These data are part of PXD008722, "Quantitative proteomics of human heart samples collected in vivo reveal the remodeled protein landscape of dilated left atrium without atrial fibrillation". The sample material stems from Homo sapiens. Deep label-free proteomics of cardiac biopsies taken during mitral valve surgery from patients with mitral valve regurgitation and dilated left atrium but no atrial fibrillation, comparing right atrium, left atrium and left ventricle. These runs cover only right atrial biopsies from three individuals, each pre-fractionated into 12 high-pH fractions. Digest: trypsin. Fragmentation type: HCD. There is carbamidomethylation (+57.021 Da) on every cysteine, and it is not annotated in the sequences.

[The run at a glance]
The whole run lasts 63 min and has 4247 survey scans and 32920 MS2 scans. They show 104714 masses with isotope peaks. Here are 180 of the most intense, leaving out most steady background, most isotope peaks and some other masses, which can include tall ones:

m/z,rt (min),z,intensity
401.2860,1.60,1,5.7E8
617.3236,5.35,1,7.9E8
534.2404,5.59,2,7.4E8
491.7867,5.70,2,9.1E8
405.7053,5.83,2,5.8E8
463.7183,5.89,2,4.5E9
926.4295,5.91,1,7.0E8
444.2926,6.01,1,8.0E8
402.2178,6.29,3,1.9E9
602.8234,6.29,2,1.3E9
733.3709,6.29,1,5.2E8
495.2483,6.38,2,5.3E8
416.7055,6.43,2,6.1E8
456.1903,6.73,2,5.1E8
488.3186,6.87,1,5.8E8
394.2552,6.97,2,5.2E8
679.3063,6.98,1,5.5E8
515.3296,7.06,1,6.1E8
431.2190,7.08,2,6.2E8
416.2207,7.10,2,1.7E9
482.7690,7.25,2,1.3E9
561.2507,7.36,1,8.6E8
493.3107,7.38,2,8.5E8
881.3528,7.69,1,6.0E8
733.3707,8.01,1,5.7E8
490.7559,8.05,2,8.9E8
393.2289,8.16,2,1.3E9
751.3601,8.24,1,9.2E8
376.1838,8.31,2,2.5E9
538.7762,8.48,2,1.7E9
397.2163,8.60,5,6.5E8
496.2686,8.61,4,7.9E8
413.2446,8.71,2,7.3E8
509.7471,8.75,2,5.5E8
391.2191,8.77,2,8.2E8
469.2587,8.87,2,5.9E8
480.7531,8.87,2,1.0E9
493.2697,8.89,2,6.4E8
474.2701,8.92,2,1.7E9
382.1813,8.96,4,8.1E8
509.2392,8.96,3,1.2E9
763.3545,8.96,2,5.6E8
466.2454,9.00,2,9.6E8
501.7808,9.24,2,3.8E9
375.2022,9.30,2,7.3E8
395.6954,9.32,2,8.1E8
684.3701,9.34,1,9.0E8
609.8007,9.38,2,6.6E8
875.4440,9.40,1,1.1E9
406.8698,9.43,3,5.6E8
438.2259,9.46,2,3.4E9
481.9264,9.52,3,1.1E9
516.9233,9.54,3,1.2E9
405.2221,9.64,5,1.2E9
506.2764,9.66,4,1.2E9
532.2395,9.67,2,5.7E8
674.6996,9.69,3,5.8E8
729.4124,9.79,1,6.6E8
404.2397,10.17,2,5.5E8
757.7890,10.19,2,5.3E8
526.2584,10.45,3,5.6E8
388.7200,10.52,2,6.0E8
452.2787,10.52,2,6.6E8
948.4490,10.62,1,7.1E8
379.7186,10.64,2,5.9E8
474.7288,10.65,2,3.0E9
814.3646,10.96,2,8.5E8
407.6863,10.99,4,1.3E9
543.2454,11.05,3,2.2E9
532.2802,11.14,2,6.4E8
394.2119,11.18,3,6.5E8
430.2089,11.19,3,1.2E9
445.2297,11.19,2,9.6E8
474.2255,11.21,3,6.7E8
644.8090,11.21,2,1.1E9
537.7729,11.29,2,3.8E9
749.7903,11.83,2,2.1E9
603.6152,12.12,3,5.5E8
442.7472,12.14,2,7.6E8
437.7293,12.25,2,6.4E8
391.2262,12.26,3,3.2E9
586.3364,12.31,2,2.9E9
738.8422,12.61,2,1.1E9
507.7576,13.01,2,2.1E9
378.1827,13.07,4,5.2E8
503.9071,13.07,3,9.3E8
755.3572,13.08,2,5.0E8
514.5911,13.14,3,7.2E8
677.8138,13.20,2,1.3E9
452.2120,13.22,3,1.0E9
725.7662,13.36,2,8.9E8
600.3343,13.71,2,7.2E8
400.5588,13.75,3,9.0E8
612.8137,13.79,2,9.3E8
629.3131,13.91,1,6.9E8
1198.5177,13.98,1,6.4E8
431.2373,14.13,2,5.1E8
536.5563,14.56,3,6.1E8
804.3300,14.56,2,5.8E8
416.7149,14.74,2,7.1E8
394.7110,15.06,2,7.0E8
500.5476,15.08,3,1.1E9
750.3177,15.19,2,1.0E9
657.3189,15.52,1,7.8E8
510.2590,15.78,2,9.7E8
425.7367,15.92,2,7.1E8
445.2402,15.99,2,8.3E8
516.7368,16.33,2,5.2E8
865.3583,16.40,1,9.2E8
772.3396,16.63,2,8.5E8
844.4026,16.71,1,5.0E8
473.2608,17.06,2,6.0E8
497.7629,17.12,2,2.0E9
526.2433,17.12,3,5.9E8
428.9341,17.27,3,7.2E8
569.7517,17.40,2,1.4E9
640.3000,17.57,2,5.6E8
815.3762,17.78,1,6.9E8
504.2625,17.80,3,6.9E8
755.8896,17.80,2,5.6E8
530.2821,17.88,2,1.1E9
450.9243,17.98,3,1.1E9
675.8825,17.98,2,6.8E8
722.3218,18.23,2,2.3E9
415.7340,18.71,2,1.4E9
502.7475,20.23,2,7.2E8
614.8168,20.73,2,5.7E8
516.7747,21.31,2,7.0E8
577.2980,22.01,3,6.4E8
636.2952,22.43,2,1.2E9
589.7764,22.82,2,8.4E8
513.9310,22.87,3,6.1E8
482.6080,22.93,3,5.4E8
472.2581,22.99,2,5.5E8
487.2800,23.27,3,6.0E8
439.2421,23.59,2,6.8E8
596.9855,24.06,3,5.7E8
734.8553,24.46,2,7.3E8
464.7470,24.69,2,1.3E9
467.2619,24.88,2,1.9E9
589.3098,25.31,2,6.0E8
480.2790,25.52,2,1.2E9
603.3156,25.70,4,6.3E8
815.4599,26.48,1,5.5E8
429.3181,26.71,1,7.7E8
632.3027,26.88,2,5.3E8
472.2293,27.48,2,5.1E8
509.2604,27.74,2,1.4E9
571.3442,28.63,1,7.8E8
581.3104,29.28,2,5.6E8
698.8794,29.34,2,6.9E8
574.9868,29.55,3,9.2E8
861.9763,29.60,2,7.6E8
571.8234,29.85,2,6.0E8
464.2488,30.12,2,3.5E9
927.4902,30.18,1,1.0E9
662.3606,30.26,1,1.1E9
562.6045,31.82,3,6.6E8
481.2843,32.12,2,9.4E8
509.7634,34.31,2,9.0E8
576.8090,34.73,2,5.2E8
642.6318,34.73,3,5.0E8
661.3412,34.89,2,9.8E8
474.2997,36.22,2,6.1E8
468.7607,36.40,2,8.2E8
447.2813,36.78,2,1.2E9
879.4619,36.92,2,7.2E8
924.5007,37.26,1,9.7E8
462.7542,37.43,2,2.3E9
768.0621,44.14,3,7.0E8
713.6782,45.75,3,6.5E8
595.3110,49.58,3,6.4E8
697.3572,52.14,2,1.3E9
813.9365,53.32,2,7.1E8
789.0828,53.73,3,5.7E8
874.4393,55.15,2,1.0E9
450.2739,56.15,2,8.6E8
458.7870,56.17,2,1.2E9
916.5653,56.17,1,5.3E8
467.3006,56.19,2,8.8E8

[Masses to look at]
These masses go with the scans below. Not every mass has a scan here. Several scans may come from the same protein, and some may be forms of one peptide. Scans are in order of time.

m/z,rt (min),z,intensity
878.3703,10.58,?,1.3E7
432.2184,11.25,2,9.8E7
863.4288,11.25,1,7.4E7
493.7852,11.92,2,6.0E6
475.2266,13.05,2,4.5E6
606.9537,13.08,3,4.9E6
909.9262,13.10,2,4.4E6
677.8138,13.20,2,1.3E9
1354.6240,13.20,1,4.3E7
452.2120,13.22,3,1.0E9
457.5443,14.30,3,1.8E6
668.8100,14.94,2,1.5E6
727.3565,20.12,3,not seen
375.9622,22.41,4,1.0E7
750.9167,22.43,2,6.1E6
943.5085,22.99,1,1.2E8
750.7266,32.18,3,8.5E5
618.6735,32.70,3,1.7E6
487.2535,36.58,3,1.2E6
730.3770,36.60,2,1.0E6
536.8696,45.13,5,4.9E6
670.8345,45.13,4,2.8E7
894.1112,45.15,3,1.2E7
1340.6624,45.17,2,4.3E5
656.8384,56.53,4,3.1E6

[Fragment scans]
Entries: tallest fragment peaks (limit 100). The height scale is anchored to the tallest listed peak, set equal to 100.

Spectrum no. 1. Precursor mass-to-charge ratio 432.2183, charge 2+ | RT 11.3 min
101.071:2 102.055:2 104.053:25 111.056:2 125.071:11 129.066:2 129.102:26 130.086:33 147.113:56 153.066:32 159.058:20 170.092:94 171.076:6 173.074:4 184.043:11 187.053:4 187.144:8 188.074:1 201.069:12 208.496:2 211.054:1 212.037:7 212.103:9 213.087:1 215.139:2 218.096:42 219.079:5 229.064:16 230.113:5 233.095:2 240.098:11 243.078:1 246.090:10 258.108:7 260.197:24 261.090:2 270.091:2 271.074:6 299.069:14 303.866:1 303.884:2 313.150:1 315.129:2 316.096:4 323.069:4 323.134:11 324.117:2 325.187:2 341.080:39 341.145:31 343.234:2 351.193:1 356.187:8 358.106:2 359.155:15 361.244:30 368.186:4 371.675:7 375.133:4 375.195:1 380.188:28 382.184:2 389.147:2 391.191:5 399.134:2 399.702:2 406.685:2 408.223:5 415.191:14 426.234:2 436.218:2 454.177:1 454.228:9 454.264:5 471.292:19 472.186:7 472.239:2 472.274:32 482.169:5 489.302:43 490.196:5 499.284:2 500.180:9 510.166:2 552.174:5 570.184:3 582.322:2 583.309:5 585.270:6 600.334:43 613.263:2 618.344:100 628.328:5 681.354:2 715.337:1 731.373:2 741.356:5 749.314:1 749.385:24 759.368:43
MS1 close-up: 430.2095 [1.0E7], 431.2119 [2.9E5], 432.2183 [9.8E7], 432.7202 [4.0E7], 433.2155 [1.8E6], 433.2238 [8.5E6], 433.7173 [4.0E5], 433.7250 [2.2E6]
Fragment annotation: 147.113 -> y1 +K, 260.197 -> y2 +I, 361.244 -> y3 +T, 489.302 -> y4 +Q, 618.344 -> y5 +E, 749.385 -> y6 +M, 375.195 -> y6^2+, 246.090 -> b2 +NM, 375.133 -> b3 +E, 129.102 -> y1-H2O, 130.086 -> y1-NH3, 343.234 -> y3-H2O, 471.292 -> y4-H2O, 472.274 -> y4-NH3, 600.334 -> y5-H2O, 731.373 -> y6-H2O, 229.064 -> b2-NH3, 358.106 -> b3-NH3, 218.096 -> a2, 187.144 -> internal TI-CO, 212.103 -> internal QT-H2O, 215.139 -> internal TI, 230.113 -> internal QT, 233.095 -> internal ME-CO, 240.098 -> internal EQ-H2O, 243.078 -> internal ME-H2O, 258.108 -> internal EQ, 261.090 -> internal ME, 341.145 -> internal EQT-H2O, 359.155 -> internal EQT, 389.147 -> internal MEQ, 472.239 -> internal EQTI, 490.196 -> internal MEQT, 101.071 -> imm. Q, 102.055 -> imm. E, 104.053 -> imm. M
Suggested sequence: NMEQTIK (prob. 99%)
Source protein: Myosin-6 (MYH6, P13533) (or a close relative)

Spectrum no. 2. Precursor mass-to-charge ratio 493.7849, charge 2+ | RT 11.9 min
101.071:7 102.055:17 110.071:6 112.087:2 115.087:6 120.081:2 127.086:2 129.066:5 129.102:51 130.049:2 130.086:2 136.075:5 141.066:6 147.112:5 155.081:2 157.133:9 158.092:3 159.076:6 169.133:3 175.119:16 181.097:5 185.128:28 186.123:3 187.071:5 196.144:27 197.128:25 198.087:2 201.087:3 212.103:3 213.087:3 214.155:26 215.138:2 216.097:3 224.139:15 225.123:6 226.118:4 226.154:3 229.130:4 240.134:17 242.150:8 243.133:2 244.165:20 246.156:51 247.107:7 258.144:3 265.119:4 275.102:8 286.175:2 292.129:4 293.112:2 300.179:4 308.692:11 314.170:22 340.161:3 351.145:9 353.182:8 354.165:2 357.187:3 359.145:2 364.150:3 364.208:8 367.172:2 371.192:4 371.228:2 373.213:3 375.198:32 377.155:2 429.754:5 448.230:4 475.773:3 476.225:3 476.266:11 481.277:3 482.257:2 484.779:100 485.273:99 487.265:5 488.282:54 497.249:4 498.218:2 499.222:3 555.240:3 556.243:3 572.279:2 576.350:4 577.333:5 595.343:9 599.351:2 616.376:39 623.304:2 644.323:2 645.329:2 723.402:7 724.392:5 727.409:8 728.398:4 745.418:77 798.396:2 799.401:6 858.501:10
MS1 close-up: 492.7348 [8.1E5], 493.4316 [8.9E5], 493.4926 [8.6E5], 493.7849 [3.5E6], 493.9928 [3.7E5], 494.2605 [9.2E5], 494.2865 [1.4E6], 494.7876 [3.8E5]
Fragment annotation: 175.119 -> y1 +R, 246.156 -> y2 +A, 375.198 -> y3 +E, 488.282 -> y4 +L, 616.376 -> y5 +K, 308.692 -> y5^2+, 745.418 -> y6 +Q(deam), 373.213 -> y6^2+, 858.501 -> y7 +I, 429.754 -> y7^2+, 242.150 -> b2 +QI, 371.192 -> b3 +Q(deam), 158.092 -> y1-NH3, 229.130 -> y2-NH3, 357.187 -> y3-H2O, 599.351 -> y5-NH3, 300.179 -> y5-NH3^2+, 727.409 -> y6-H2O, 728.398 -> y6-NH3, 364.208 -> y6-H2O^2+, 224.139 -> b2-H2O, 225.123 -> b2-NH3, 353.182 -> b3-H2O, 354.165 -> b3-NH3, 481.277 -> b4-H2O, 482.257 -> b4-NH3, 595.343 -> b5-NH3, 723.402 -> b6-H2O, 724.392 -> b6-NH3, 101.071 -> a1, 214.155 -> a2, 484.779 -> parent-H2O^2+, 485.273 -> parent-NH3^2+, 201.087 -> internal EA, 215.138 -> internal IQ(deam)-CO, 243.133 -> internal IQ(deam), 258.144 -> internal Q(deam)K, 314.170 -> internal LEA, 371.228 -> internal IQ(deam)K, 102.055 -> imm. E, 112.087 -> imm. R-NH3
Suggested sequence: QIQ(deam)KLEAR (prob. 50%); else QLQ(deam)KLEAR (prob. 50%)
These differ only by I and L, which have the same mass.
Source protein: Myosin-6 (MYH6, P13533) (or a close relative)

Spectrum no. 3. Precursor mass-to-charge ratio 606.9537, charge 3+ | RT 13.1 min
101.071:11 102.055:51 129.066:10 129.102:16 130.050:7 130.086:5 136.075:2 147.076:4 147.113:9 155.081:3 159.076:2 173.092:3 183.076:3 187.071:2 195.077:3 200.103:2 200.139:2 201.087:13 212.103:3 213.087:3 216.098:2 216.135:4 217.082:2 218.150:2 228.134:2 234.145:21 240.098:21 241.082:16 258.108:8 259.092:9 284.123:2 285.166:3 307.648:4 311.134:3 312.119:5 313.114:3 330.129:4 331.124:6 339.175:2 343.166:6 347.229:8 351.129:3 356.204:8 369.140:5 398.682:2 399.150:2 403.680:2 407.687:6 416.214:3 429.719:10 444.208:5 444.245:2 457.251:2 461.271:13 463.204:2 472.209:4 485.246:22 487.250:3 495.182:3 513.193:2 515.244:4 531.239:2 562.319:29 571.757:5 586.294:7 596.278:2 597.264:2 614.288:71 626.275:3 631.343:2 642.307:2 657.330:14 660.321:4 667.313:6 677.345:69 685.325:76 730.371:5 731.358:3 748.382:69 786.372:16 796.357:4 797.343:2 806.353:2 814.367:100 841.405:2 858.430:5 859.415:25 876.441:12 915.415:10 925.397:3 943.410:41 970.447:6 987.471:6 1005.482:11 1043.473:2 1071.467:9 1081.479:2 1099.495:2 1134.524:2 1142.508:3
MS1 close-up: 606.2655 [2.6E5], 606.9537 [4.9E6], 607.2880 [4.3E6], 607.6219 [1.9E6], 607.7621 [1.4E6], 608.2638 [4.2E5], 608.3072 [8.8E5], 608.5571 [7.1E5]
Fragment annotation: 147.113 -> y1 +K, 234.145 -> y2 +S, 347.229 -> y3 +L, 461.271 -> y4 +N, 562.319 -> y5 +T, 677.345 -> y6 +N(deam), 339.175 -> y6^2+, 748.382 -> y7 +A, 876.441 -> y8 +Q, 1005.482 -> y9 +E, 1134.524 -> y10 +E, 285.166 -> b2 +RQ, 356.204 -> b3 +A, 485.246 -> b4 +E, 614.288 -> b5 +E, 307.648 -> b5^2+, 685.325 -> b6 +A, 343.166 -> b6^2+, 814.367 -> b7 +E, 407.687 -> b7^2+, 943.410 -> b8 +E, 472.209 -> b8^2+, 1071.467 -> b9 +Q, 1142.508 -> b10 +A, 571.757 -> b10^2+, 129.102 -> y1-H2O, 130.086 -> y1-NH3, 216.135 -> y2-H2O, 444.245 -> y4-NH3, 660.321 -> y6-NH3, 730.371 -> y7-H2O, 731.358 -> y7-NH3, 858.430 -> y8-H2O, 859.415 -> y8-NH3, 429.719 -> y8-H2O^2+, 987.471 -> y9-H2O, 596.278 -> b5-H2O, 597.264 -> b5-NH3, 667.313 -> b6-H2O, 796.357 -> b7-H2O, 797.343 -> b7-NH3, 398.682 -> b7-H2O^2+, 925.397 -> b8-H2O, 463.204 -> b8-H2O^2+, 457.251 -> a4, 586.294 -> a5, 657.330 -> a6, 786.372 -> a7, 915.415 -> a8, 1043.473 -> a9, 159.076 -> internal AN(deam)-CO, 173.092 -> internal AE-CO, 183.076 -> internal AE-H2O, 187.071 -> internal AN(deam), 200.103 -> internal QA, 200.139 -> internal NL-CO, 201.087 -> internal AE, 216.098 -> internal TN, 217.082 -> internal N(deam)T, 228.134 -> internal NL, 240.098 -> internal EQ-H2O, 241.082 -> internal EE-H2O, 258.108 -> internal EQ, 259.092 -> internal EE, 312.119 -> internal AEE-H2O, 313.114 -> internal N(deam)TN-H2O, 330.129 -> internal AEE, 331.124 -> internal N(deam)TN, 416.214 -> internal TNLS, 444.208 -> internal N(deam)TNL, 101.071 -> imm. Q, 102.055 -> imm. E
Suggested sequence: RQAEEAEEQAN(deam)TNLSK (prob. 98%)
Source protein: Myosin-6 (MYH6, P13533) (or a close relative)

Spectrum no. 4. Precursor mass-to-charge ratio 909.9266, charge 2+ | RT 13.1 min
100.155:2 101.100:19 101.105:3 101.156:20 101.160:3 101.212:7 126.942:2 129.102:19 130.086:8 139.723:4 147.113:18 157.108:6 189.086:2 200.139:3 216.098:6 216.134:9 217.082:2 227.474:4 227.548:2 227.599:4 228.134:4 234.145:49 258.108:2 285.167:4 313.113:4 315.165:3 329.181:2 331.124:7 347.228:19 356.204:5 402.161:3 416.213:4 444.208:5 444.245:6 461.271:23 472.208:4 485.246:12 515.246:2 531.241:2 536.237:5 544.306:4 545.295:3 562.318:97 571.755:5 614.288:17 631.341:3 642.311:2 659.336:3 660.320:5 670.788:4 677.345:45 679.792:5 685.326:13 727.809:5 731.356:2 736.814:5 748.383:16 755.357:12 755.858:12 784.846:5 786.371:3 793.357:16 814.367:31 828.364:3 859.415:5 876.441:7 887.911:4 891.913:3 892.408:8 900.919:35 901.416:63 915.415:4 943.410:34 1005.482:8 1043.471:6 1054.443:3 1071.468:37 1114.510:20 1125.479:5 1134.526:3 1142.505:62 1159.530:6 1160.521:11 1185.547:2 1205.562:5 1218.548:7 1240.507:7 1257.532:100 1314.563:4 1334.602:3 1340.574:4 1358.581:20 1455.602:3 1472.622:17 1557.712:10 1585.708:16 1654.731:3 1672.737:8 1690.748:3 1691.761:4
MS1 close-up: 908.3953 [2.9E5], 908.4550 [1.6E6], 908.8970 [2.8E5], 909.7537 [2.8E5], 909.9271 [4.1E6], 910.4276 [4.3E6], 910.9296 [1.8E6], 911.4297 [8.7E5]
Same neutral mass as scan 3, in a different charge state and at about the same time. Shared peaks include that scan's y3, y4, y5, y6, y7, y8, y9 and y10.
Fragment annotation: 147.113 -> y1 +K, 234.145 -> y2 +S, 347.228 -> y3 +L, 461.271 -> y4 +N, 562.318 -> y5 +T, 677.345 -> y6 +N(deam), 748.383 -> y7 +A, 876.441 -> y8 +Q, 1005.482 -> y9 +E, 1134.526 -> y10 +E, 1205.562 -> y11 +A, 1334.602 -> y12 +E, 285.167 -> b2 +RQ, 356.204 -> b3 +A, 485.246 -> b4 +E, 614.288 -> b5 +E, 685.326 -> b6 +A, 814.367 -> b7 +E, 943.410 -> b8 +E, 472.208 -> b8^2+, 1071.468 -> b9 +Q, 536.237 -> b9^2+, 1142.505 -> b10 +A, 571.755 -> b10^2+, 1257.532 -> b11 +N(deam), 1358.581 -> b12 +T, 679.792 -> b12^2+, 1472.622 -> b13 +N, 736.814 -> b13^2+, 1585.708 -> b14 +L, 793.357 -> b14^2+, 1672.737 -> b15 +S, 129.102 -> y1-H2O, 130.086 -> y1-NH3, 216.134 -> y2-H2O, 444.245 -> y4-NH3, 544.306 -> y5-H2O, 545.295 -> y5-NH3, 659.336 -> y6-H2O, 660.320 -> y6-NH3, 731.356 -> y7-NH3, 859.415 -> y8-NH3, 1054.443 -> b9-NH3, 1125.479 -> b10-NH3, 1240.507 -> b11-NH3, 1340.574 -> b12-H2O, 670.788 -> b12-H2O^2+, 1455.602 -> b13-NH3, 727.809 -> b13-H2O^2+, 784.846 -> b14-NH3^2+, 1654.731 -> b15-H2O, 828.364 -> b15-NH3^2+, 786.371 -> a7, 915.415 -> a8, 1043.471 -> a9, 1114.510 -> a10, 1557.712 -> a14, 900.919 -> parent-H2O^2+, 901.416 -> parent-NH3^2+, 189.086 -> internal N(deam)T-CO, 200.139 -> internal NL-CO, 216.098 -> internal TN, 217.082 -> internal N(deam)T, 228.134 -> internal NL, 258.108 -> internal EQ, 313.113 -> internal N(deam)TN-H2O, 315.165 -> internal NLS, 329.181 -> internal TNL, 331.124 -> internal N(deam)TN, 402.161 -> internal AN(deam)TN, 416.213 -> internal TNLS, 444.208 -> internal N(deam)TNL
Suggested sequence: RQAEEAEEQAN(deam)TNLSK (prob. 99%)
Source protein: Myosin-6 (MYH6, P13533) (or a close relative)

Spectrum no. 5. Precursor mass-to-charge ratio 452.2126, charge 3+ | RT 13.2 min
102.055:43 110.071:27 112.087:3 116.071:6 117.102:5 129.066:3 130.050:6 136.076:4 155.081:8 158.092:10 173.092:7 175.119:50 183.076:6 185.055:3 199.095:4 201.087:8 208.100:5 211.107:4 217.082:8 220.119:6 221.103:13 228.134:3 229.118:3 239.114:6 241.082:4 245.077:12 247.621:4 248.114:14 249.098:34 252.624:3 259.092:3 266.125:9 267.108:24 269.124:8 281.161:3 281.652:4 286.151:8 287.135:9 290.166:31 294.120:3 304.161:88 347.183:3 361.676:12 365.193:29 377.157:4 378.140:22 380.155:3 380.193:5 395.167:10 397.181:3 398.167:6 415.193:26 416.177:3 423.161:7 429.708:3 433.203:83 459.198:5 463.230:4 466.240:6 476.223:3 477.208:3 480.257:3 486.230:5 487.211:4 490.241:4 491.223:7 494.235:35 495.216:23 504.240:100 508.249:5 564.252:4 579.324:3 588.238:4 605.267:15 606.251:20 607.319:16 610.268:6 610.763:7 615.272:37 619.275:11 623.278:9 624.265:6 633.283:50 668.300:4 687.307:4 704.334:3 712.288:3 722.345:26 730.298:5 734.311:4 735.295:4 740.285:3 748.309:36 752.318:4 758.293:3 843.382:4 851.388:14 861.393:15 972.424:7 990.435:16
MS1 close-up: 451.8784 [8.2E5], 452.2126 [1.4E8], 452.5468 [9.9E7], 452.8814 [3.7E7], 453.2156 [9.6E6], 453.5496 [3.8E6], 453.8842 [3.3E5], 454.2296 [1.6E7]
Fragment annotation: 175.119 -> y1 +R, 304.161 -> y2 +E, 433.203 -> y3 +E, 504.240 -> y4 +A, 252.624 -> y4^2+, 633.283 -> y5 +E, 748.309 -> y6 +D, 861.393 -> y7 +L, 990.435 -> y8 +E, 564.252 -> y9^2+ +H, 228.134 -> b2 +VQ, 365.193 -> b3 +H, 494.235 -> b4 +E, 247.621 -> b4^2+, 607.319 -> b5 +L, 722.345 -> b6 +D, 361.676 -> b6^2+, 851.388 -> b7 +E, 158.092 -> y1-NH3, 286.151 -> y2-H2O, 287.135 -> y2-NH3, 415.193 -> y3-H2O, 416.177 -> y3-NH3, 208.100 -> y3-H2O^2+, 486.230 -> y4-H2O, 487.211 -> y4-NH3, 615.272 -> y5-H2O, 730.298 -> y6-H2O, 843.382 -> y7-H2O, 972.424 -> y8-H2O, 619.275 -> y10-H2O^2+, 211.107 -> b2-NH3, 347.183 -> b3-H2O, 476.223 -> b4-H2O, 477.208 -> b4-NH3, 704.334 -> b6-H2O, 466.240 -> a4, 579.324 -> a5, 173.092 -> internal EA-CO, 183.076 -> internal EA-H2O, 201.087 -> internal EA, 217.082 -> internal DE-CO, 229.118 -> internal LD, 239.114 -> internal HE-CO, 241.082 -> internal EE-H2O, 245.077 -> internal DE, 249.098 -> internal HE-H2O, 259.092 -> internal EE, 266.125 -> internal QH, 267.108 -> internal HE, 377.157 -> internal QHE-H2O, 380.193 -> internal HEL, 395.167 -> internal QHE, 495.216 -> internal HELD, 508.249 -> internal QHEL, 102.055 -> imm. E, 110.071 -> imm. H, 112.087 -> imm. R-NH3
Suggested sequence: VQHELDEAEER (prob. 99%)
Source protein: Myosin-6 (MYH6, P13533) (or a close relative)

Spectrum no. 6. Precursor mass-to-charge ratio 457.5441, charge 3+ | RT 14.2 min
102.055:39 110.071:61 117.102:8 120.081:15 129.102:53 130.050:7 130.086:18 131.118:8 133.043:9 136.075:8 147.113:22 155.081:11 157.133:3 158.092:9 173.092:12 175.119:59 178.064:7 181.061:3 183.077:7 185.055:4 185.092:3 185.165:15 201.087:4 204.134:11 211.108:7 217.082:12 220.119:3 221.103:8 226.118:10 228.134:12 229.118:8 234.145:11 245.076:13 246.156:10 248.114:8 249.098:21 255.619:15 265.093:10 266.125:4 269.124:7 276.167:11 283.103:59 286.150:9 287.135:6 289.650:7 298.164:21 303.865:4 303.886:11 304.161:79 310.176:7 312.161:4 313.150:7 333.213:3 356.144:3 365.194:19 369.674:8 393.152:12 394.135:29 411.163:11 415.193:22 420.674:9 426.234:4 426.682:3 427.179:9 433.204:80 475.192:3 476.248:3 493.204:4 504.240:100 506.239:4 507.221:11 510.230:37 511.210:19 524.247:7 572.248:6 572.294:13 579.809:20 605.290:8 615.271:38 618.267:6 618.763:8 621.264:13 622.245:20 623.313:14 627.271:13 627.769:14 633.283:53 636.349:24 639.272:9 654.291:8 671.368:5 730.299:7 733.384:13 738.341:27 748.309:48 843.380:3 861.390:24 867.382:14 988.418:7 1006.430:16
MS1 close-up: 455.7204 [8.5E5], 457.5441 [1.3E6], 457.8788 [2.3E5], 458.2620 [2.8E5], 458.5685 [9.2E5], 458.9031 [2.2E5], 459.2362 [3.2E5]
Fragment annotation: -
Suggested sequence: not identified

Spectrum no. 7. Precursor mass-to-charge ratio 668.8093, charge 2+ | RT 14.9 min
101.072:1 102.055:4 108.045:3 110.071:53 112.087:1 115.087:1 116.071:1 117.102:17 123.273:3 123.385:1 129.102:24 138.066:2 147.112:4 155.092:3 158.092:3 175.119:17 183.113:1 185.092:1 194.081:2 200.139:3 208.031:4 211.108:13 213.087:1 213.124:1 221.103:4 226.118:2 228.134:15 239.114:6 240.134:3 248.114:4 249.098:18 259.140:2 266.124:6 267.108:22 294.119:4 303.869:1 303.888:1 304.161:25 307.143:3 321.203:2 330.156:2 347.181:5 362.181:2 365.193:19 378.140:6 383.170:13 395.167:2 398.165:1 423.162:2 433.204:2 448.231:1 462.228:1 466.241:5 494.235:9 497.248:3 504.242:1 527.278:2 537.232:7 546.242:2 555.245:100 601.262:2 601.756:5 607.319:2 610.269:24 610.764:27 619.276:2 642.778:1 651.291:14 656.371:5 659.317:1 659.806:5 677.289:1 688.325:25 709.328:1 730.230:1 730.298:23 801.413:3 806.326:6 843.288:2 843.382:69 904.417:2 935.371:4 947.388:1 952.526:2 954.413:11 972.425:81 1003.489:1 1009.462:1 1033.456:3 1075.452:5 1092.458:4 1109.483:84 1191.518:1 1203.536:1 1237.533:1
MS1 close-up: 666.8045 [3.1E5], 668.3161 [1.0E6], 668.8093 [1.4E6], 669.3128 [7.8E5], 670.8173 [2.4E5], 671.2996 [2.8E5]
Compared with scan 5, this peptide measures about 18.01 Da lighter. Recurring here: scan 5's b2, b3, b4, b5, y1, y2, y3 and y4. Moved by the same mass, divided by the ion's charge: that scan's y6 to 730.298, y7 to 843.382, y8 to 972.425, y9^2+ to 555.245.
Fragment annotation: 175.119 -> y1 +R, 304.161 -> y2 +E, 433.204 -> y3 +E, 504.242 -> y4 +A, 730.298 -> y6 +D(-h2o)E, 843.382 -> y7 +L, 972.425 -> y8 +E, 1109.483 -> y9 +H, 555.245 -> y9^2+, 1237.533 -> y10 +Q, 619.276 -> y10^2+, 228.134 -> b2 +VQ, 365.193 -> b3 +H, 494.235 -> b4 +E, 607.319 -> b5 +L, 904.417 -> b8 +D(-h2o)EA, 1033.456 -> b9 +E, 158.092 -> y1-NH3, 954.413 -> y8-H2O, 1092.458 -> y9-NH3, 546.242 -> y9-H2O^2+, 610.269 -> y10-H2O^2+, 610.764 -> y10-NH3^2+, 211.108 -> b2-NH3, 347.181 -> b3-H2O, 200.139 -> a2, 466.241 -> a4, 659.806 -> parent-H2O^2+, 239.114 -> internal HE-CO, 249.098 -> internal HE-H2O, 266.124 -> internal QH, 267.108 -> internal HE, 395.167 -> internal QHE, 101.072 -> imm. Q, 102.055 -> imm. E, 110.071 -> imm. H, 112.087 -> imm. R-NH3
Suggested sequence: VQHELD(-h2o)EAEER (prob. 80%); else VQHELDE(-h2o)AEER (prob. 10%)
The doubt is over which residue is modified.
Source protein: Myosin-6 (MYH6, P13533) (or a close relative)

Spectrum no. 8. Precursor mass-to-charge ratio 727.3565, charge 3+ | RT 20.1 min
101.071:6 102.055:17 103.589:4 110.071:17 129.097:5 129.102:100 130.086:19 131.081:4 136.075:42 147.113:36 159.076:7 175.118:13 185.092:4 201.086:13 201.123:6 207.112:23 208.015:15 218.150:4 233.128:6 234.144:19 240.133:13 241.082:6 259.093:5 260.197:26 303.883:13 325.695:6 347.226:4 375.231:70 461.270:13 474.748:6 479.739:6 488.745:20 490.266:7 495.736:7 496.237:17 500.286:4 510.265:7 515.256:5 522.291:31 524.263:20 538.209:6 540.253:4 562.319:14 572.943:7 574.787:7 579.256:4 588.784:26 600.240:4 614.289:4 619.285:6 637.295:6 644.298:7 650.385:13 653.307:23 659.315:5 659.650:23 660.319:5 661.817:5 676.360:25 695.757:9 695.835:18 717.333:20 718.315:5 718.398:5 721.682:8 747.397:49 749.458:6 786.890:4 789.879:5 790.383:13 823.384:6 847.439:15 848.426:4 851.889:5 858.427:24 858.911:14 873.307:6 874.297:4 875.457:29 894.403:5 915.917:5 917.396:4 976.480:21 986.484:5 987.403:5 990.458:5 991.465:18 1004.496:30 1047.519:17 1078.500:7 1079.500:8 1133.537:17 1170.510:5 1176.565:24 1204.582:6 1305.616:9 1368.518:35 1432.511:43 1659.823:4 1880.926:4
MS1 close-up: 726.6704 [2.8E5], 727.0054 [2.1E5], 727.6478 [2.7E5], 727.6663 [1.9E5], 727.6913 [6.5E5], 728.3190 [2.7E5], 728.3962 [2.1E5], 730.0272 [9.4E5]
Compared with scan 3, this peptide measures about 361.21 Da heavier. Shared peaks include that scan's y1, y2, y3, y4 and y5.
Fragment annotation: 147.113 -> y1 +K, 234.144 -> y2 +S, 347.226 -> y3 +L, 461.270 -> y4 +N, 562.319 -> y5 +T, 676.360 -> y6 +N, 747.397 -> y7 +A, 875.457 -> y8 +Q, 1004.496 -> y9 +E, 1133.537 -> y10 +E, 1204.582 -> y11 +A, 718.398 -> b6, 847.439 -> b7 +E, 976.480 -> b8 +E, 488.745 -> b8^2+, 1047.519 -> b9 +A, 524.263 -> b9^2+, 1176.565 -> b10 +E, 588.784 -> b10^2+, 1305.616 -> b11 +E, 653.307 -> b11^2+, 717.333 -> b12^2+ +Q, 129.102 -> y1-H2O, 130.086 -> y1-NH3, 858.427 -> y8-NH3, 986.484 -> y9-H2O, 479.739 -> b8-H2O^2+, 515.256 -> b9-H2O^2+, 644.298 -> b11-H2O^2+, 851.889 -> b15-NH3^2+, 207.112 -> a2, 721.682 -> parent-NH3^3+, 201.086 -> internal AE, 201.123 -> internal LS, 241.082 -> internal EE-H2O, 259.093 -> internal EE, 101.071 -> imm. Q, 102.055 -> imm. E, 136.075 -> imm. Y
Suggested sequence: AYKRQAEEAEEQANTNLSK (prob. 99%)
Source protein: Myosin-6 (MYH6, P13533) (or a close relative)

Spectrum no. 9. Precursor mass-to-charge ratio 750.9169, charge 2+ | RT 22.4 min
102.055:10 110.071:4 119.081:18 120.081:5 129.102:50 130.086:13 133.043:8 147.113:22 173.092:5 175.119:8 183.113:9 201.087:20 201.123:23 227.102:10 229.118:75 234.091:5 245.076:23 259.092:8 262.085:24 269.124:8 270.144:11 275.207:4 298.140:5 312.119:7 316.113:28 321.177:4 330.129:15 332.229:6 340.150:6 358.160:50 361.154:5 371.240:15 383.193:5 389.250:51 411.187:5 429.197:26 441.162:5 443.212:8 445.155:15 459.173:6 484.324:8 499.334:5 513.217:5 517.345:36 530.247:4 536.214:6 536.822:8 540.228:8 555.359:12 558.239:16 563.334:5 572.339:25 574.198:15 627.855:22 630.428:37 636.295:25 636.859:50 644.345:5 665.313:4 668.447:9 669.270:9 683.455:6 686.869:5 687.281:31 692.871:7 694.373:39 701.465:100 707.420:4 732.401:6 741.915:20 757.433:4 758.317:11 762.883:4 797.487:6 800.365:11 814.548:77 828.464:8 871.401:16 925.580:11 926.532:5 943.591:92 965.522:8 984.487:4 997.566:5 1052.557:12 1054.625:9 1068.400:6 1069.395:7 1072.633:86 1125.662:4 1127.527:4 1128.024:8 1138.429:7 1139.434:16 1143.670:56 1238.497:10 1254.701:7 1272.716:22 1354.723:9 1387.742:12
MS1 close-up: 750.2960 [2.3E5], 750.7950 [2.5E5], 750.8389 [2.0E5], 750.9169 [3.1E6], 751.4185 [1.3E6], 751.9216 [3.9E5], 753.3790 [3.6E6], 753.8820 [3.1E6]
Fragment annotation: 147.113 -> y1 +K, 275.207 -> y2 +K, 332.229 -> y3 +G, 389.250 -> y4 +G, 517.345 -> y5 +K, 630.428 -> y6 +L, 701.465 -> y7 +A, 814.548 -> y8 +L, 943.591 -> y9 +Q(deam), 1072.633 -> y10 +E, 536.822 -> y10^2+, 1143.670 -> y11 +A, 572.339 -> y11^2+, 1272.716 -> y12 +E, 636.859 -> y12^2+, 1387.742 -> y13 +D, 694.373 -> y13^2+, 229.118 -> b2 +LD, 358.160 -> b3 +E, 429.197 -> b4 +A, 558.239 -> b5 +E, 687.281 -> b6 +Q(deam), 800.365 -> b7 +L, 871.401 -> b8 +A, 984.487 -> b9 +L, 1354.723 -> b13, 129.102 -> y1-H2O, 130.086 -> y1-NH3, 371.240 -> y4-H2O, 1054.625 -> y10-H2O, 1125.662 -> y11-H2O, 563.334 -> y11-H2O^2+, 1254.701 -> y12-H2O, 627.855 -> y12-H2O^2+, 340.150 -> b3-H2O, 411.187 -> b4-H2O, 540.228 -> b5-H2O, 669.270 -> b6-H2O, 201.123 -> a2, 530.247 -> a5, 741.915 -> parent-H2O^2+, 173.092 -> internal EA-CO, 201.087 -> internal EA, 245.076 -> internal DE, 259.092 -> internal EQ(deam), 312.119 -> internal EAE-H2O, 316.113 -> internal DEA, 330.129 -> internal EAE, 443.212 -> internal AEQ(deam)L, 445.155 -> internal DEAE, 459.173 -> internal EAEQ(deam), 102.055 -> imm. E
Suggested sequence: LDEAEQ(deam)LALKGGKK (prob. 50%); else LDEAEQ(deam)IALKGGKK (prob. 50%)
These differ only by I and L, which have the same mass.
Source protein: Myosin-6 (MYH6, P13533) (or a close relative)

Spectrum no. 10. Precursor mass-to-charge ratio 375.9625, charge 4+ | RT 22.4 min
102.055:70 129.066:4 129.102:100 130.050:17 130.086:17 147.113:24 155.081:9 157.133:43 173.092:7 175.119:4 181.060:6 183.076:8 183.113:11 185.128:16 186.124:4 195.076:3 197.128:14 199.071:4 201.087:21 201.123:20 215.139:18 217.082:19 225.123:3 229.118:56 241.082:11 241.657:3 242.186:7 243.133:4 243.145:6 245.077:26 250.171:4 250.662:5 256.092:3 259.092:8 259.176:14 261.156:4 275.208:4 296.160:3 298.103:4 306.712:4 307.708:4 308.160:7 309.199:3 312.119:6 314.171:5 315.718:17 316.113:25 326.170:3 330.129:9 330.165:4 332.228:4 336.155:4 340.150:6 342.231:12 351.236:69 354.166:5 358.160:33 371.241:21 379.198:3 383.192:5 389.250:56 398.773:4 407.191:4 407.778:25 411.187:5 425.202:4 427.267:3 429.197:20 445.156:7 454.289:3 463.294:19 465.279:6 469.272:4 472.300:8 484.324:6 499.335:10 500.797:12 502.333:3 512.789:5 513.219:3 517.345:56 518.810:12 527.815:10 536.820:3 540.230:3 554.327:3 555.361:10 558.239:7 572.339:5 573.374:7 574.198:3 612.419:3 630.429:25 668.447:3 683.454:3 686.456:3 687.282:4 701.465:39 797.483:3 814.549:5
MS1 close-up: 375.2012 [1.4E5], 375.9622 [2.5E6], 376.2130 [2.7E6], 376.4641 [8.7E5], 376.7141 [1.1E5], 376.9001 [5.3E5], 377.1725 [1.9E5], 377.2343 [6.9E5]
Fragment annotation: 147.113 -> y1 +K, 275.208 -> y2 +K, 332.228 -> y3 +G, 389.250 -> y4 +G, 517.345 -> y5 +K, 259.176 -> y5^2+, 630.429 -> y6 +L, 315.718 -> y6^2+, 701.465 -> y7 +A, 351.236 -> y7^2+, 814.549 -> y8 +L, 407.778 -> y8^2+, 472.300 -> y9^2+ +Q(deam), 536.820 -> y10^2+ +E, 572.339 -> y11^2+ +A, 229.118 -> b2 +LD, 358.160 -> b3 +E, 429.197 -> b4 +A, 558.239 -> b5 +E, 687.282 -> b6 +Q(deam), 129.102 -> y1-H2O, 130.086 -> y1-NH3, 371.241 -> y4-H2O, 250.662 -> y5-NH3^2+, 527.815 -> y10-H2O^2+, 340.150 -> b3-H2O, 411.187 -> b4-H2O, 540.230 -> b5-H2O, 201.123 -> a2, 330.165 -> a3, 157.133 -> internal LA-CO, 173.092 -> internal EA-CO, 183.076 -> internal EA-H2O, 185.128 -> internal LA, 186.124 -> internal KG, 201.087 -> internal EA, 215.139 -> internal Q(deam)L-CO, 217.082 -> internal DE-CO, 241.082 -> internal EQ(deam)-H2O, 242.186 -> internal LK, 243.133 -> internal Q(deam)L, 243.145 -> internal KGG, 245.077 -> internal DE, 259.092 -> internal EQ(deam), 298.103 -> internal DEA-H2O, 312.119 -> internal EAE-H2O, 314.171 -> internal Q(deam)LA, 316.113 -> internal DEA, 330.129 -> internal EAE, 445.156 -> internal DEAE, 102.055 -> imm. E
Suggested sequence: LDEAEQ(deam)LALKGGKK (prob. 50%); else LDEAEQ(deam)IALKGGKK (prob. 50%)
These differ only by I and L, which have the same mass.
Source protein: Myosin-6 (MYH6, P13533) (or a close relative)

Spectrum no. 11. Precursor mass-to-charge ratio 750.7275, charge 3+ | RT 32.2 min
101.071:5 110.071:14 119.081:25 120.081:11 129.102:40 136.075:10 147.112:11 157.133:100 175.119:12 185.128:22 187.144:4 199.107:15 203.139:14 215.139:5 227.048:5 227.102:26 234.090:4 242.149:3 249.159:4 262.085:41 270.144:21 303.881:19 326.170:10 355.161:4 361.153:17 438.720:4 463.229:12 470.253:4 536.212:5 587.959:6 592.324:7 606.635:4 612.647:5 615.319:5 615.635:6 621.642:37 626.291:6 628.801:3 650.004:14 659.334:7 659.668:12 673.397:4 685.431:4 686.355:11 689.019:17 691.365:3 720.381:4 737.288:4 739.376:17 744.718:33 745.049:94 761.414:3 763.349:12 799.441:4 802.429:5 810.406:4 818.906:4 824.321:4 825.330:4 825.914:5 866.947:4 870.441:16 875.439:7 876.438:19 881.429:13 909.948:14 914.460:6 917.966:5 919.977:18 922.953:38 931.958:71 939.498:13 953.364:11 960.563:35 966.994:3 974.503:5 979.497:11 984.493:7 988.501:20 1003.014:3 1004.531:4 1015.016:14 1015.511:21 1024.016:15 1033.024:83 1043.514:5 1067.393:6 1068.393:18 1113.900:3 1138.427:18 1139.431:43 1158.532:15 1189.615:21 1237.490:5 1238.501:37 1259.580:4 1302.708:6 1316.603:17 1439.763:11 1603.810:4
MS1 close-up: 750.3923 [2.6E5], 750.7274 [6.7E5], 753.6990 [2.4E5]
Fragment annotation: 203.139 -> y2 +IA, 761.414 -> y7, 876.438 -> y8 +D, 438.720 -> y8^2+, 1004.531 -> y9 +K, 1189.615 -> y11 +GQ, 1302.708 -> y12 +L, 1439.763 -> y13 +H, 720.381 -> y13^2+, 870.441 -> y15^2+ +HY, 919.977 -> y16^2+ +V, 984.493 -> y17^2+ +E, 1033.024 -> y18^2+ +P, 689.019 -> y18^3+, 185.128 -> b2 +AL, 810.406 -> b7, 1024.016 -> b18^2+, 1015.016 -> b18-H2O^2+, 1015.511 -> b18-NH3^2+, 157.133 -> a2, 744.718 -> parent-NH3^3+, 326.170 -> internal PEV, 463.229 -> internal PEVH, 626.291 -> internal PEVHY, 763.349 -> internal PEVHYH, 101.071 -> imm. Q, 110.071 -> imm. H, 136.075 -> imm. Y, 745.049 -> parent-NH3^3+ iso1
Suggested sequence: ALPEVHYHLGQKDRETATIA isolated at M+1 (prob. 98%)
Source protein: Galactose-1-phosphate uridylyltransferase (GALT, P07902)

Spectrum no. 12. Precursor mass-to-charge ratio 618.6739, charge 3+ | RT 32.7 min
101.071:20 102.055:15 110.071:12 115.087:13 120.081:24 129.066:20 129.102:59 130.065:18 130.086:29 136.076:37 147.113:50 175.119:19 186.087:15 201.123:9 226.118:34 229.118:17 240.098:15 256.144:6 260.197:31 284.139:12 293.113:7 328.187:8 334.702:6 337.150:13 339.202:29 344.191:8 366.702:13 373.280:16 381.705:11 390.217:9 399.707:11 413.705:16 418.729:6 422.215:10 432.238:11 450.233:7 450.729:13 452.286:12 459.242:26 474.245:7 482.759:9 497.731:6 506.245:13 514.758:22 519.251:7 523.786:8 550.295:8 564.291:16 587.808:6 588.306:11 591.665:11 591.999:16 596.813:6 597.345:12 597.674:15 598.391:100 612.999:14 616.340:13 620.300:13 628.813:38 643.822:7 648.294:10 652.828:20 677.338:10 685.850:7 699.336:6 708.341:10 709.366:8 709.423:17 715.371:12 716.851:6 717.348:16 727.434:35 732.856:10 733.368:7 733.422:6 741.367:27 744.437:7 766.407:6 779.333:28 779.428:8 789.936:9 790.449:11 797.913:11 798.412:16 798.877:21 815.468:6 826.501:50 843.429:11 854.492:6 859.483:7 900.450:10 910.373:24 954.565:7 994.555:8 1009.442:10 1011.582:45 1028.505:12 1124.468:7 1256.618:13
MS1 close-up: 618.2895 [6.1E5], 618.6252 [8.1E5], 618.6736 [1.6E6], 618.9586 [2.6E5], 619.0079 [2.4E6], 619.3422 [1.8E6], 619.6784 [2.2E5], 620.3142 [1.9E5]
Fragment annotation: 147.113 -> y1 +K, 260.197 -> y2 +L, 373.280 -> y3 +L, 598.391 -> y5 +PQ, 727.434 -> y6 +E, 826.501 -> y7 +V, 954.565 -> y8 +Q, 1011.582 -> y9 +G, 789.936 -> y13^2+, 432.238 -> b3 +M(ox)KR, 715.371 -> b5 +PW, 843.429 -> b6 +Q, 422.215 -> b6^2+, 900.450 -> b7 +G, 450.729 -> b7^2+, 1028.505 -> b8 +Q, 514.758 -> b8^2+, 564.291 -> b9^2+ +V, 1256.618 -> b10 +E, 628.813 -> b10^2+, 677.338 -> b11^2+ +P, 741.367 -> b12^2+ +Q, 797.913 -> b13^2+ +L, 129.102 -> y1-H2O, 130.086 -> y1-NH3, 709.423 -> y6-H2O, 994.555 -> y9-NH3, 256.144 -> b4-H2O^2+, 779.428 -> b6-CH4SO, 413.705 -> b6-NH3^2+, 506.245 -> b8-NH3^2+, 620.300 -> b10-NH3^2+, 732.856 -> b12-NH3^2+, 612.999 -> parent-NH3^3+, 186.087 -> internal QG, 201.123 -> internal VE-CO, 226.118 -> internal PQ, 229.118 -> internal VE, 284.139 -> internal PW, 339.202 -> internal PQL, 452.286 -> internal PQLL, 101.071 -> imm. Q, 102.055 -> imm. E, 798.412 -> b13^2+ iso1
Suggested sequence: M(ox)KRPWQGQVEPQLLK (prob. 99%)
Source protein: Galactose-1-phosphate uridylyltransferase (GALT, P07902)

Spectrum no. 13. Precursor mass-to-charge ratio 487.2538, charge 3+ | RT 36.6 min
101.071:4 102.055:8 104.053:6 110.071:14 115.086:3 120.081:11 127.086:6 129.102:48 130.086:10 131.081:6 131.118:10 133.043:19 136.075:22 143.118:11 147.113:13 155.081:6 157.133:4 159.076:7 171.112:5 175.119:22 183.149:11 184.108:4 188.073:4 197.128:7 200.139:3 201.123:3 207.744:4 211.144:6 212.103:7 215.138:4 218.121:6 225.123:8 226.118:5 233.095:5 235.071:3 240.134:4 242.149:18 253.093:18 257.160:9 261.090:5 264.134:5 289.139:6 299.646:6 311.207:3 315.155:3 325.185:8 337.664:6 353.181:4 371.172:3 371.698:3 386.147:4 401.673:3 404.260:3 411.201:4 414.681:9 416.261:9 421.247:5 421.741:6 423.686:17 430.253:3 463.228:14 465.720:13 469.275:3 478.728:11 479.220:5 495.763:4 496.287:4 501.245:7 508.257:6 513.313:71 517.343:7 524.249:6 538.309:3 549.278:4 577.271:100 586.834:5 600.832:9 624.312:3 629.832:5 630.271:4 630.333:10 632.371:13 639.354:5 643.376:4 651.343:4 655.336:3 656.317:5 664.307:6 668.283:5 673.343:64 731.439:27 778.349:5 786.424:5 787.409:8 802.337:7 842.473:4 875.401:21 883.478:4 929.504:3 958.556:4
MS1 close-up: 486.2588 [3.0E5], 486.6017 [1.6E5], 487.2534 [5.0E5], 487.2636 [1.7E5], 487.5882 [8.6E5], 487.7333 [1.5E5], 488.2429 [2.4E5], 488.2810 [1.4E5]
Fragment annotation: 175.119 -> y1 +R, 416.261 -> y4 +GAI, 513.313 -> y5 +P, 257.160 -> y5^2+, 673.343 -> y6 +C, 786.424 -> y7 +L, 883.478 -> y8 +P, 253.093 -> b2 +HD, 463.228 -> b4 +PL, 577.271 -> b5 +N, 289.139 -> b5^2+, 337.664 -> b6^2+ +P, 787.409 -> b7 +L, 496.287 -> y5-NH3, 656.317 -> b6-H2O, 549.278 -> a5, 226.118 -> internal PGA, 242.149 -> internal GAI, 325.185 -> internal PLN, 371.172 -> internal PLC, 386.147 -> internal CPGA, 110.071 -> imm. H, 133.043 -> imm. C(cam)
Suggested sequence: HDPLNPLCPGAIR (prob. 99%)
Source protein: Galactose-1-phosphate uridylyltransferase (GALT, P07902)

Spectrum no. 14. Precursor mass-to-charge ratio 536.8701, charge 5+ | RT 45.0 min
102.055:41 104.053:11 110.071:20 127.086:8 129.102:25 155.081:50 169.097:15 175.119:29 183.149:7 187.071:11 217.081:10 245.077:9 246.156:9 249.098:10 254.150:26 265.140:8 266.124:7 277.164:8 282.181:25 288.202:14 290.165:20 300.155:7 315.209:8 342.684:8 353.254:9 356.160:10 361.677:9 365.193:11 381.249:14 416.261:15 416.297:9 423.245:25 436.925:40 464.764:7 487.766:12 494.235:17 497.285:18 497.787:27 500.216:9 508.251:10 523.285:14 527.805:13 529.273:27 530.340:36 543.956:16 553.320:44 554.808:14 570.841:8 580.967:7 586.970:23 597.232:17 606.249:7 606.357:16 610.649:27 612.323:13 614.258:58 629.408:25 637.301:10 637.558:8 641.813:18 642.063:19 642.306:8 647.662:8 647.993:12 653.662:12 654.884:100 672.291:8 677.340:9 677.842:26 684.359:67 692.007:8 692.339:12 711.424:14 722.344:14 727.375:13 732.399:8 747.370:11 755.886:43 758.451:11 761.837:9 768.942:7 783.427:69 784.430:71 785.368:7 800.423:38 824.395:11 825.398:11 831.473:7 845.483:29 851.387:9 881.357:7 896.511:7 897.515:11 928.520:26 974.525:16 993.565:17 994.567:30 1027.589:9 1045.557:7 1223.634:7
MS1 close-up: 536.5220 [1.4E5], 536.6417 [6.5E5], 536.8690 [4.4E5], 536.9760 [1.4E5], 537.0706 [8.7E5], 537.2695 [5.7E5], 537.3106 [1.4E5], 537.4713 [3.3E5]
Against scan 5, this peptide measures about 1325.70 Da heavier. Recurring here: scan 5's b3, b4, b6, b6^2+, b7 and y1.
Fragment annotation: 175.119 -> y1 +R, 288.202 -> y2 +L, 416.297 -> y3 +K, 530.340 -> y4 +N, 629.408 -> y5 +V, 315.209 -> y5^2+, 758.451 -> y6 +Q(deam), 845.483 -> y7 +S, 423.245 -> y7^2+, 974.525 -> y8 +E, 487.766 -> y8^2+, 1045.557 -> y9 +A, 523.285 -> y9^2+, 543.956 -> y14^3+, 586.970 -> y15^3+ +E, 610.649 -> y16^3+ +A, 653.662 -> y17^3+ +E, 692.007 -> y18^3+ +D, 365.193 -> b3 +VQH, 494.235 -> b4 +E, 722.344 -> b6 +LD, 361.677 -> b6^2+, 851.387 -> b7 +E, 761.837 -> b13^2+, 300.155 -> internal ADI, 508.251 -> internal QHEL, 102.055 -> imm. E, 110.071 -> imm. H, 692.339 -> y18^3+ iso1
Suggested sequence: VQHELDEAEERADIAESQ(deam)VNKLR (prob. 99%)
Source protein: Myosin-6 (MYH6, P13533) (or a close relative)

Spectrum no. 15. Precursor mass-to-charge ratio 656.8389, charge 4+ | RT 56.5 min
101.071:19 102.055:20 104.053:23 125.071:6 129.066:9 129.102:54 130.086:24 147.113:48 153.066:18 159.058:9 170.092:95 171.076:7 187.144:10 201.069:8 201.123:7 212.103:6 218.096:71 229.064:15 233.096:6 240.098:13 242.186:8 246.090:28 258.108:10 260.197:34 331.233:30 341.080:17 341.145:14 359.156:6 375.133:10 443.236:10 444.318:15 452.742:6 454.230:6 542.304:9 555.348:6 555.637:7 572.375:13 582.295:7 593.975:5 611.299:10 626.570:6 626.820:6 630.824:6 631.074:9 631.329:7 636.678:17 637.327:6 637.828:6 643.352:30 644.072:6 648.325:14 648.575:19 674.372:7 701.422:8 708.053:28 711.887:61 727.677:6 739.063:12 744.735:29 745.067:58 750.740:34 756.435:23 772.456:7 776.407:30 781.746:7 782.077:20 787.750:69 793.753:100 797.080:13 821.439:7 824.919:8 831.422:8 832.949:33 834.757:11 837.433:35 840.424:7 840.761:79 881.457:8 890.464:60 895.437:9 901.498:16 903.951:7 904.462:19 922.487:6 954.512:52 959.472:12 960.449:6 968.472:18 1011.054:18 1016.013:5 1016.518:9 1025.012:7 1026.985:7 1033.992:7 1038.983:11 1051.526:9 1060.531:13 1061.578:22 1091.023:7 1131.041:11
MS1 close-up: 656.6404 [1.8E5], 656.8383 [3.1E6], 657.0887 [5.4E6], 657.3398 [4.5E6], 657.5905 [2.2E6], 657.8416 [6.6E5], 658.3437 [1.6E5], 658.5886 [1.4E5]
Against scan 1, this peptide measures about 1760.90 Da heavier. Recurring here: scan 1's b2, b3, y1 and y2.
Fragment annotation: 147.113 -> y1 +K, 260.197 -> y2 +L, 331.233 -> y3 +A, 444.318 -> y4 +I, 572.375 -> y5 +Q, 701.422 -> y6 +E, 772.456 -> y7 +A, 901.498 -> y8 +E, 1016.518 -> y9 +D, 643.352 -> y11^2+ +RL, 711.887 -> y12^2+ +H, 776.407 -> y13^2+ +Q(deam), 832.949 -> y14^2+ +L, 555.637 -> y14^3+, 890.464 -> y15^2+ +D, 593.975 -> y15^3+, 954.512 -> y16^2+ +K, 636.678 -> y16^3+, 1011.054 -> y17^2+ +I, 674.372 -> y17^3+, 1061.578 -> y18^2+ +T, 708.053 -> y18^3+, 750.740 -> y19^3+ +Q, 793.753 -> y20^3+ +E, 837.433 -> y21^3+ +M, 246.090 -> b2 +NM, 375.133 -> b3 +E, 960.449 -> b8, 1026.985 -> b17^2+, 1091.023 -> b18^2+ +Q, 727.677 -> b18^3+, 129.102 -> y1-H2O, 130.086 -> y1-NH3, 242.186 -> y2-H2O, 555.348 -> y5-NH3, 881.457 -> y15-H2O^2+, 229.064 -> b2-NH3, 218.096 -> a2, 240.098 -> internal EQ-H2O, 258.108 -> internal EQ, 341.145 -> internal EQT-H2O, 359.156 -> internal EQT, 101.071 -> imm. Q, 102.055 -> imm. E, 104.053 -> imm. M
Suggested sequence: NMEQTIKDLQ(deam)HRLDEAEQIALK (prob. 99%)
Source protein: Myosin-6 (MYH6, P13533) (or a close relative)

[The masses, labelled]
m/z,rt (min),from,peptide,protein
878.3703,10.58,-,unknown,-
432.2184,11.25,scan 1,NMEQTIK,MYH6 (or a close relative)
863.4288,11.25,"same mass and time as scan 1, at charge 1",NMEQTIK,MYH6 (or a close relative)
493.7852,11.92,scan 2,QIQ(deam)KLEAR (I or L uncertain),MYH6 (or a close relative)
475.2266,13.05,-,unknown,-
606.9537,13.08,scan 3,RQAEEAEEQAN(deam)TNLSK,MYH6 (or a close relative)
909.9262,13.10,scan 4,RQAEEAEEQAN(deam)TNLSK,MYH6 (or a close relative)
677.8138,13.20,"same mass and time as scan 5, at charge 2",VQHELDEAEER,MYH6 (or a close relative)
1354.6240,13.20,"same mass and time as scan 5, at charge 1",VQHELDEAEER,MYH6 (or a close relative)
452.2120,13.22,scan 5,VQHELDEAEER,MYH6 (or a close relative)
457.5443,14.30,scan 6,unknown,-
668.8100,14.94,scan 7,VQHELD(-h2o)EAEER (site uncertain),MYH6 (or a close relative)
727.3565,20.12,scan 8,AYKRQAEEAEEQANTNLSK,MYH6 (or a close relative)
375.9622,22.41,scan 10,LDEAEQ(deam)LALKGGKK (I or L uncertain),MYH6 (or a close relative)
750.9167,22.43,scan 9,LDEAEQ(deam)LALKGGKK (I or L uncertain),MYH6 (or a close relative)
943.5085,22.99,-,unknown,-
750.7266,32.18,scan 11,ALPEVHYHLGQKDRETATIA isolated at M+1,GALT
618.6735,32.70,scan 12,M(ox)KRPWQGQVEPQLLK,GALT
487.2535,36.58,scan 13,HDPLNPLCPGAIR,GALT
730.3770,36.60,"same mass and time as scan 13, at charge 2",HDPLNPLCPGAIR,GALT
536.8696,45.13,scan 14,VQHELDEAEERADIAESQ(deam)VNKLR,MYH6 (or a close relative)
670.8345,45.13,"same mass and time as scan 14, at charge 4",VQHELDEAEERADIAESQ(deam)VNKLR,MYH6 (or a close relative)
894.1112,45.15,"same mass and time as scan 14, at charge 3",VQHELDEAEERADIAESQ(deam)VNKLR,MYH6 (or a close relative)
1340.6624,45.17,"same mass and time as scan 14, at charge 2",VQHELDEAEERADIAESQ(deam)VNKLR,MYH6 (or a close relative)
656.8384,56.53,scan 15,NMEQTIKDLQ(deam)HRLDEAEQIALK,MYH6 (or a close relative)

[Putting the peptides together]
- Scans 1, 2, 3, 4, 5, 7, 8, 9, 10, 14 and 15: 8 peptides of Myosin-6 (MYH6, P13533). These scans cover residues 1787-1820, 1879-1897 and 1901-1923 of its 1939 residues. Each could also come from a close relative.
- Scans 11, 12 and 13: 3 peptides of Galactose-1-phosphate uridylyltransferase (GALT, P07902). These scans cover residues 49-63, 68-80 and 360-379 of its 379 residues.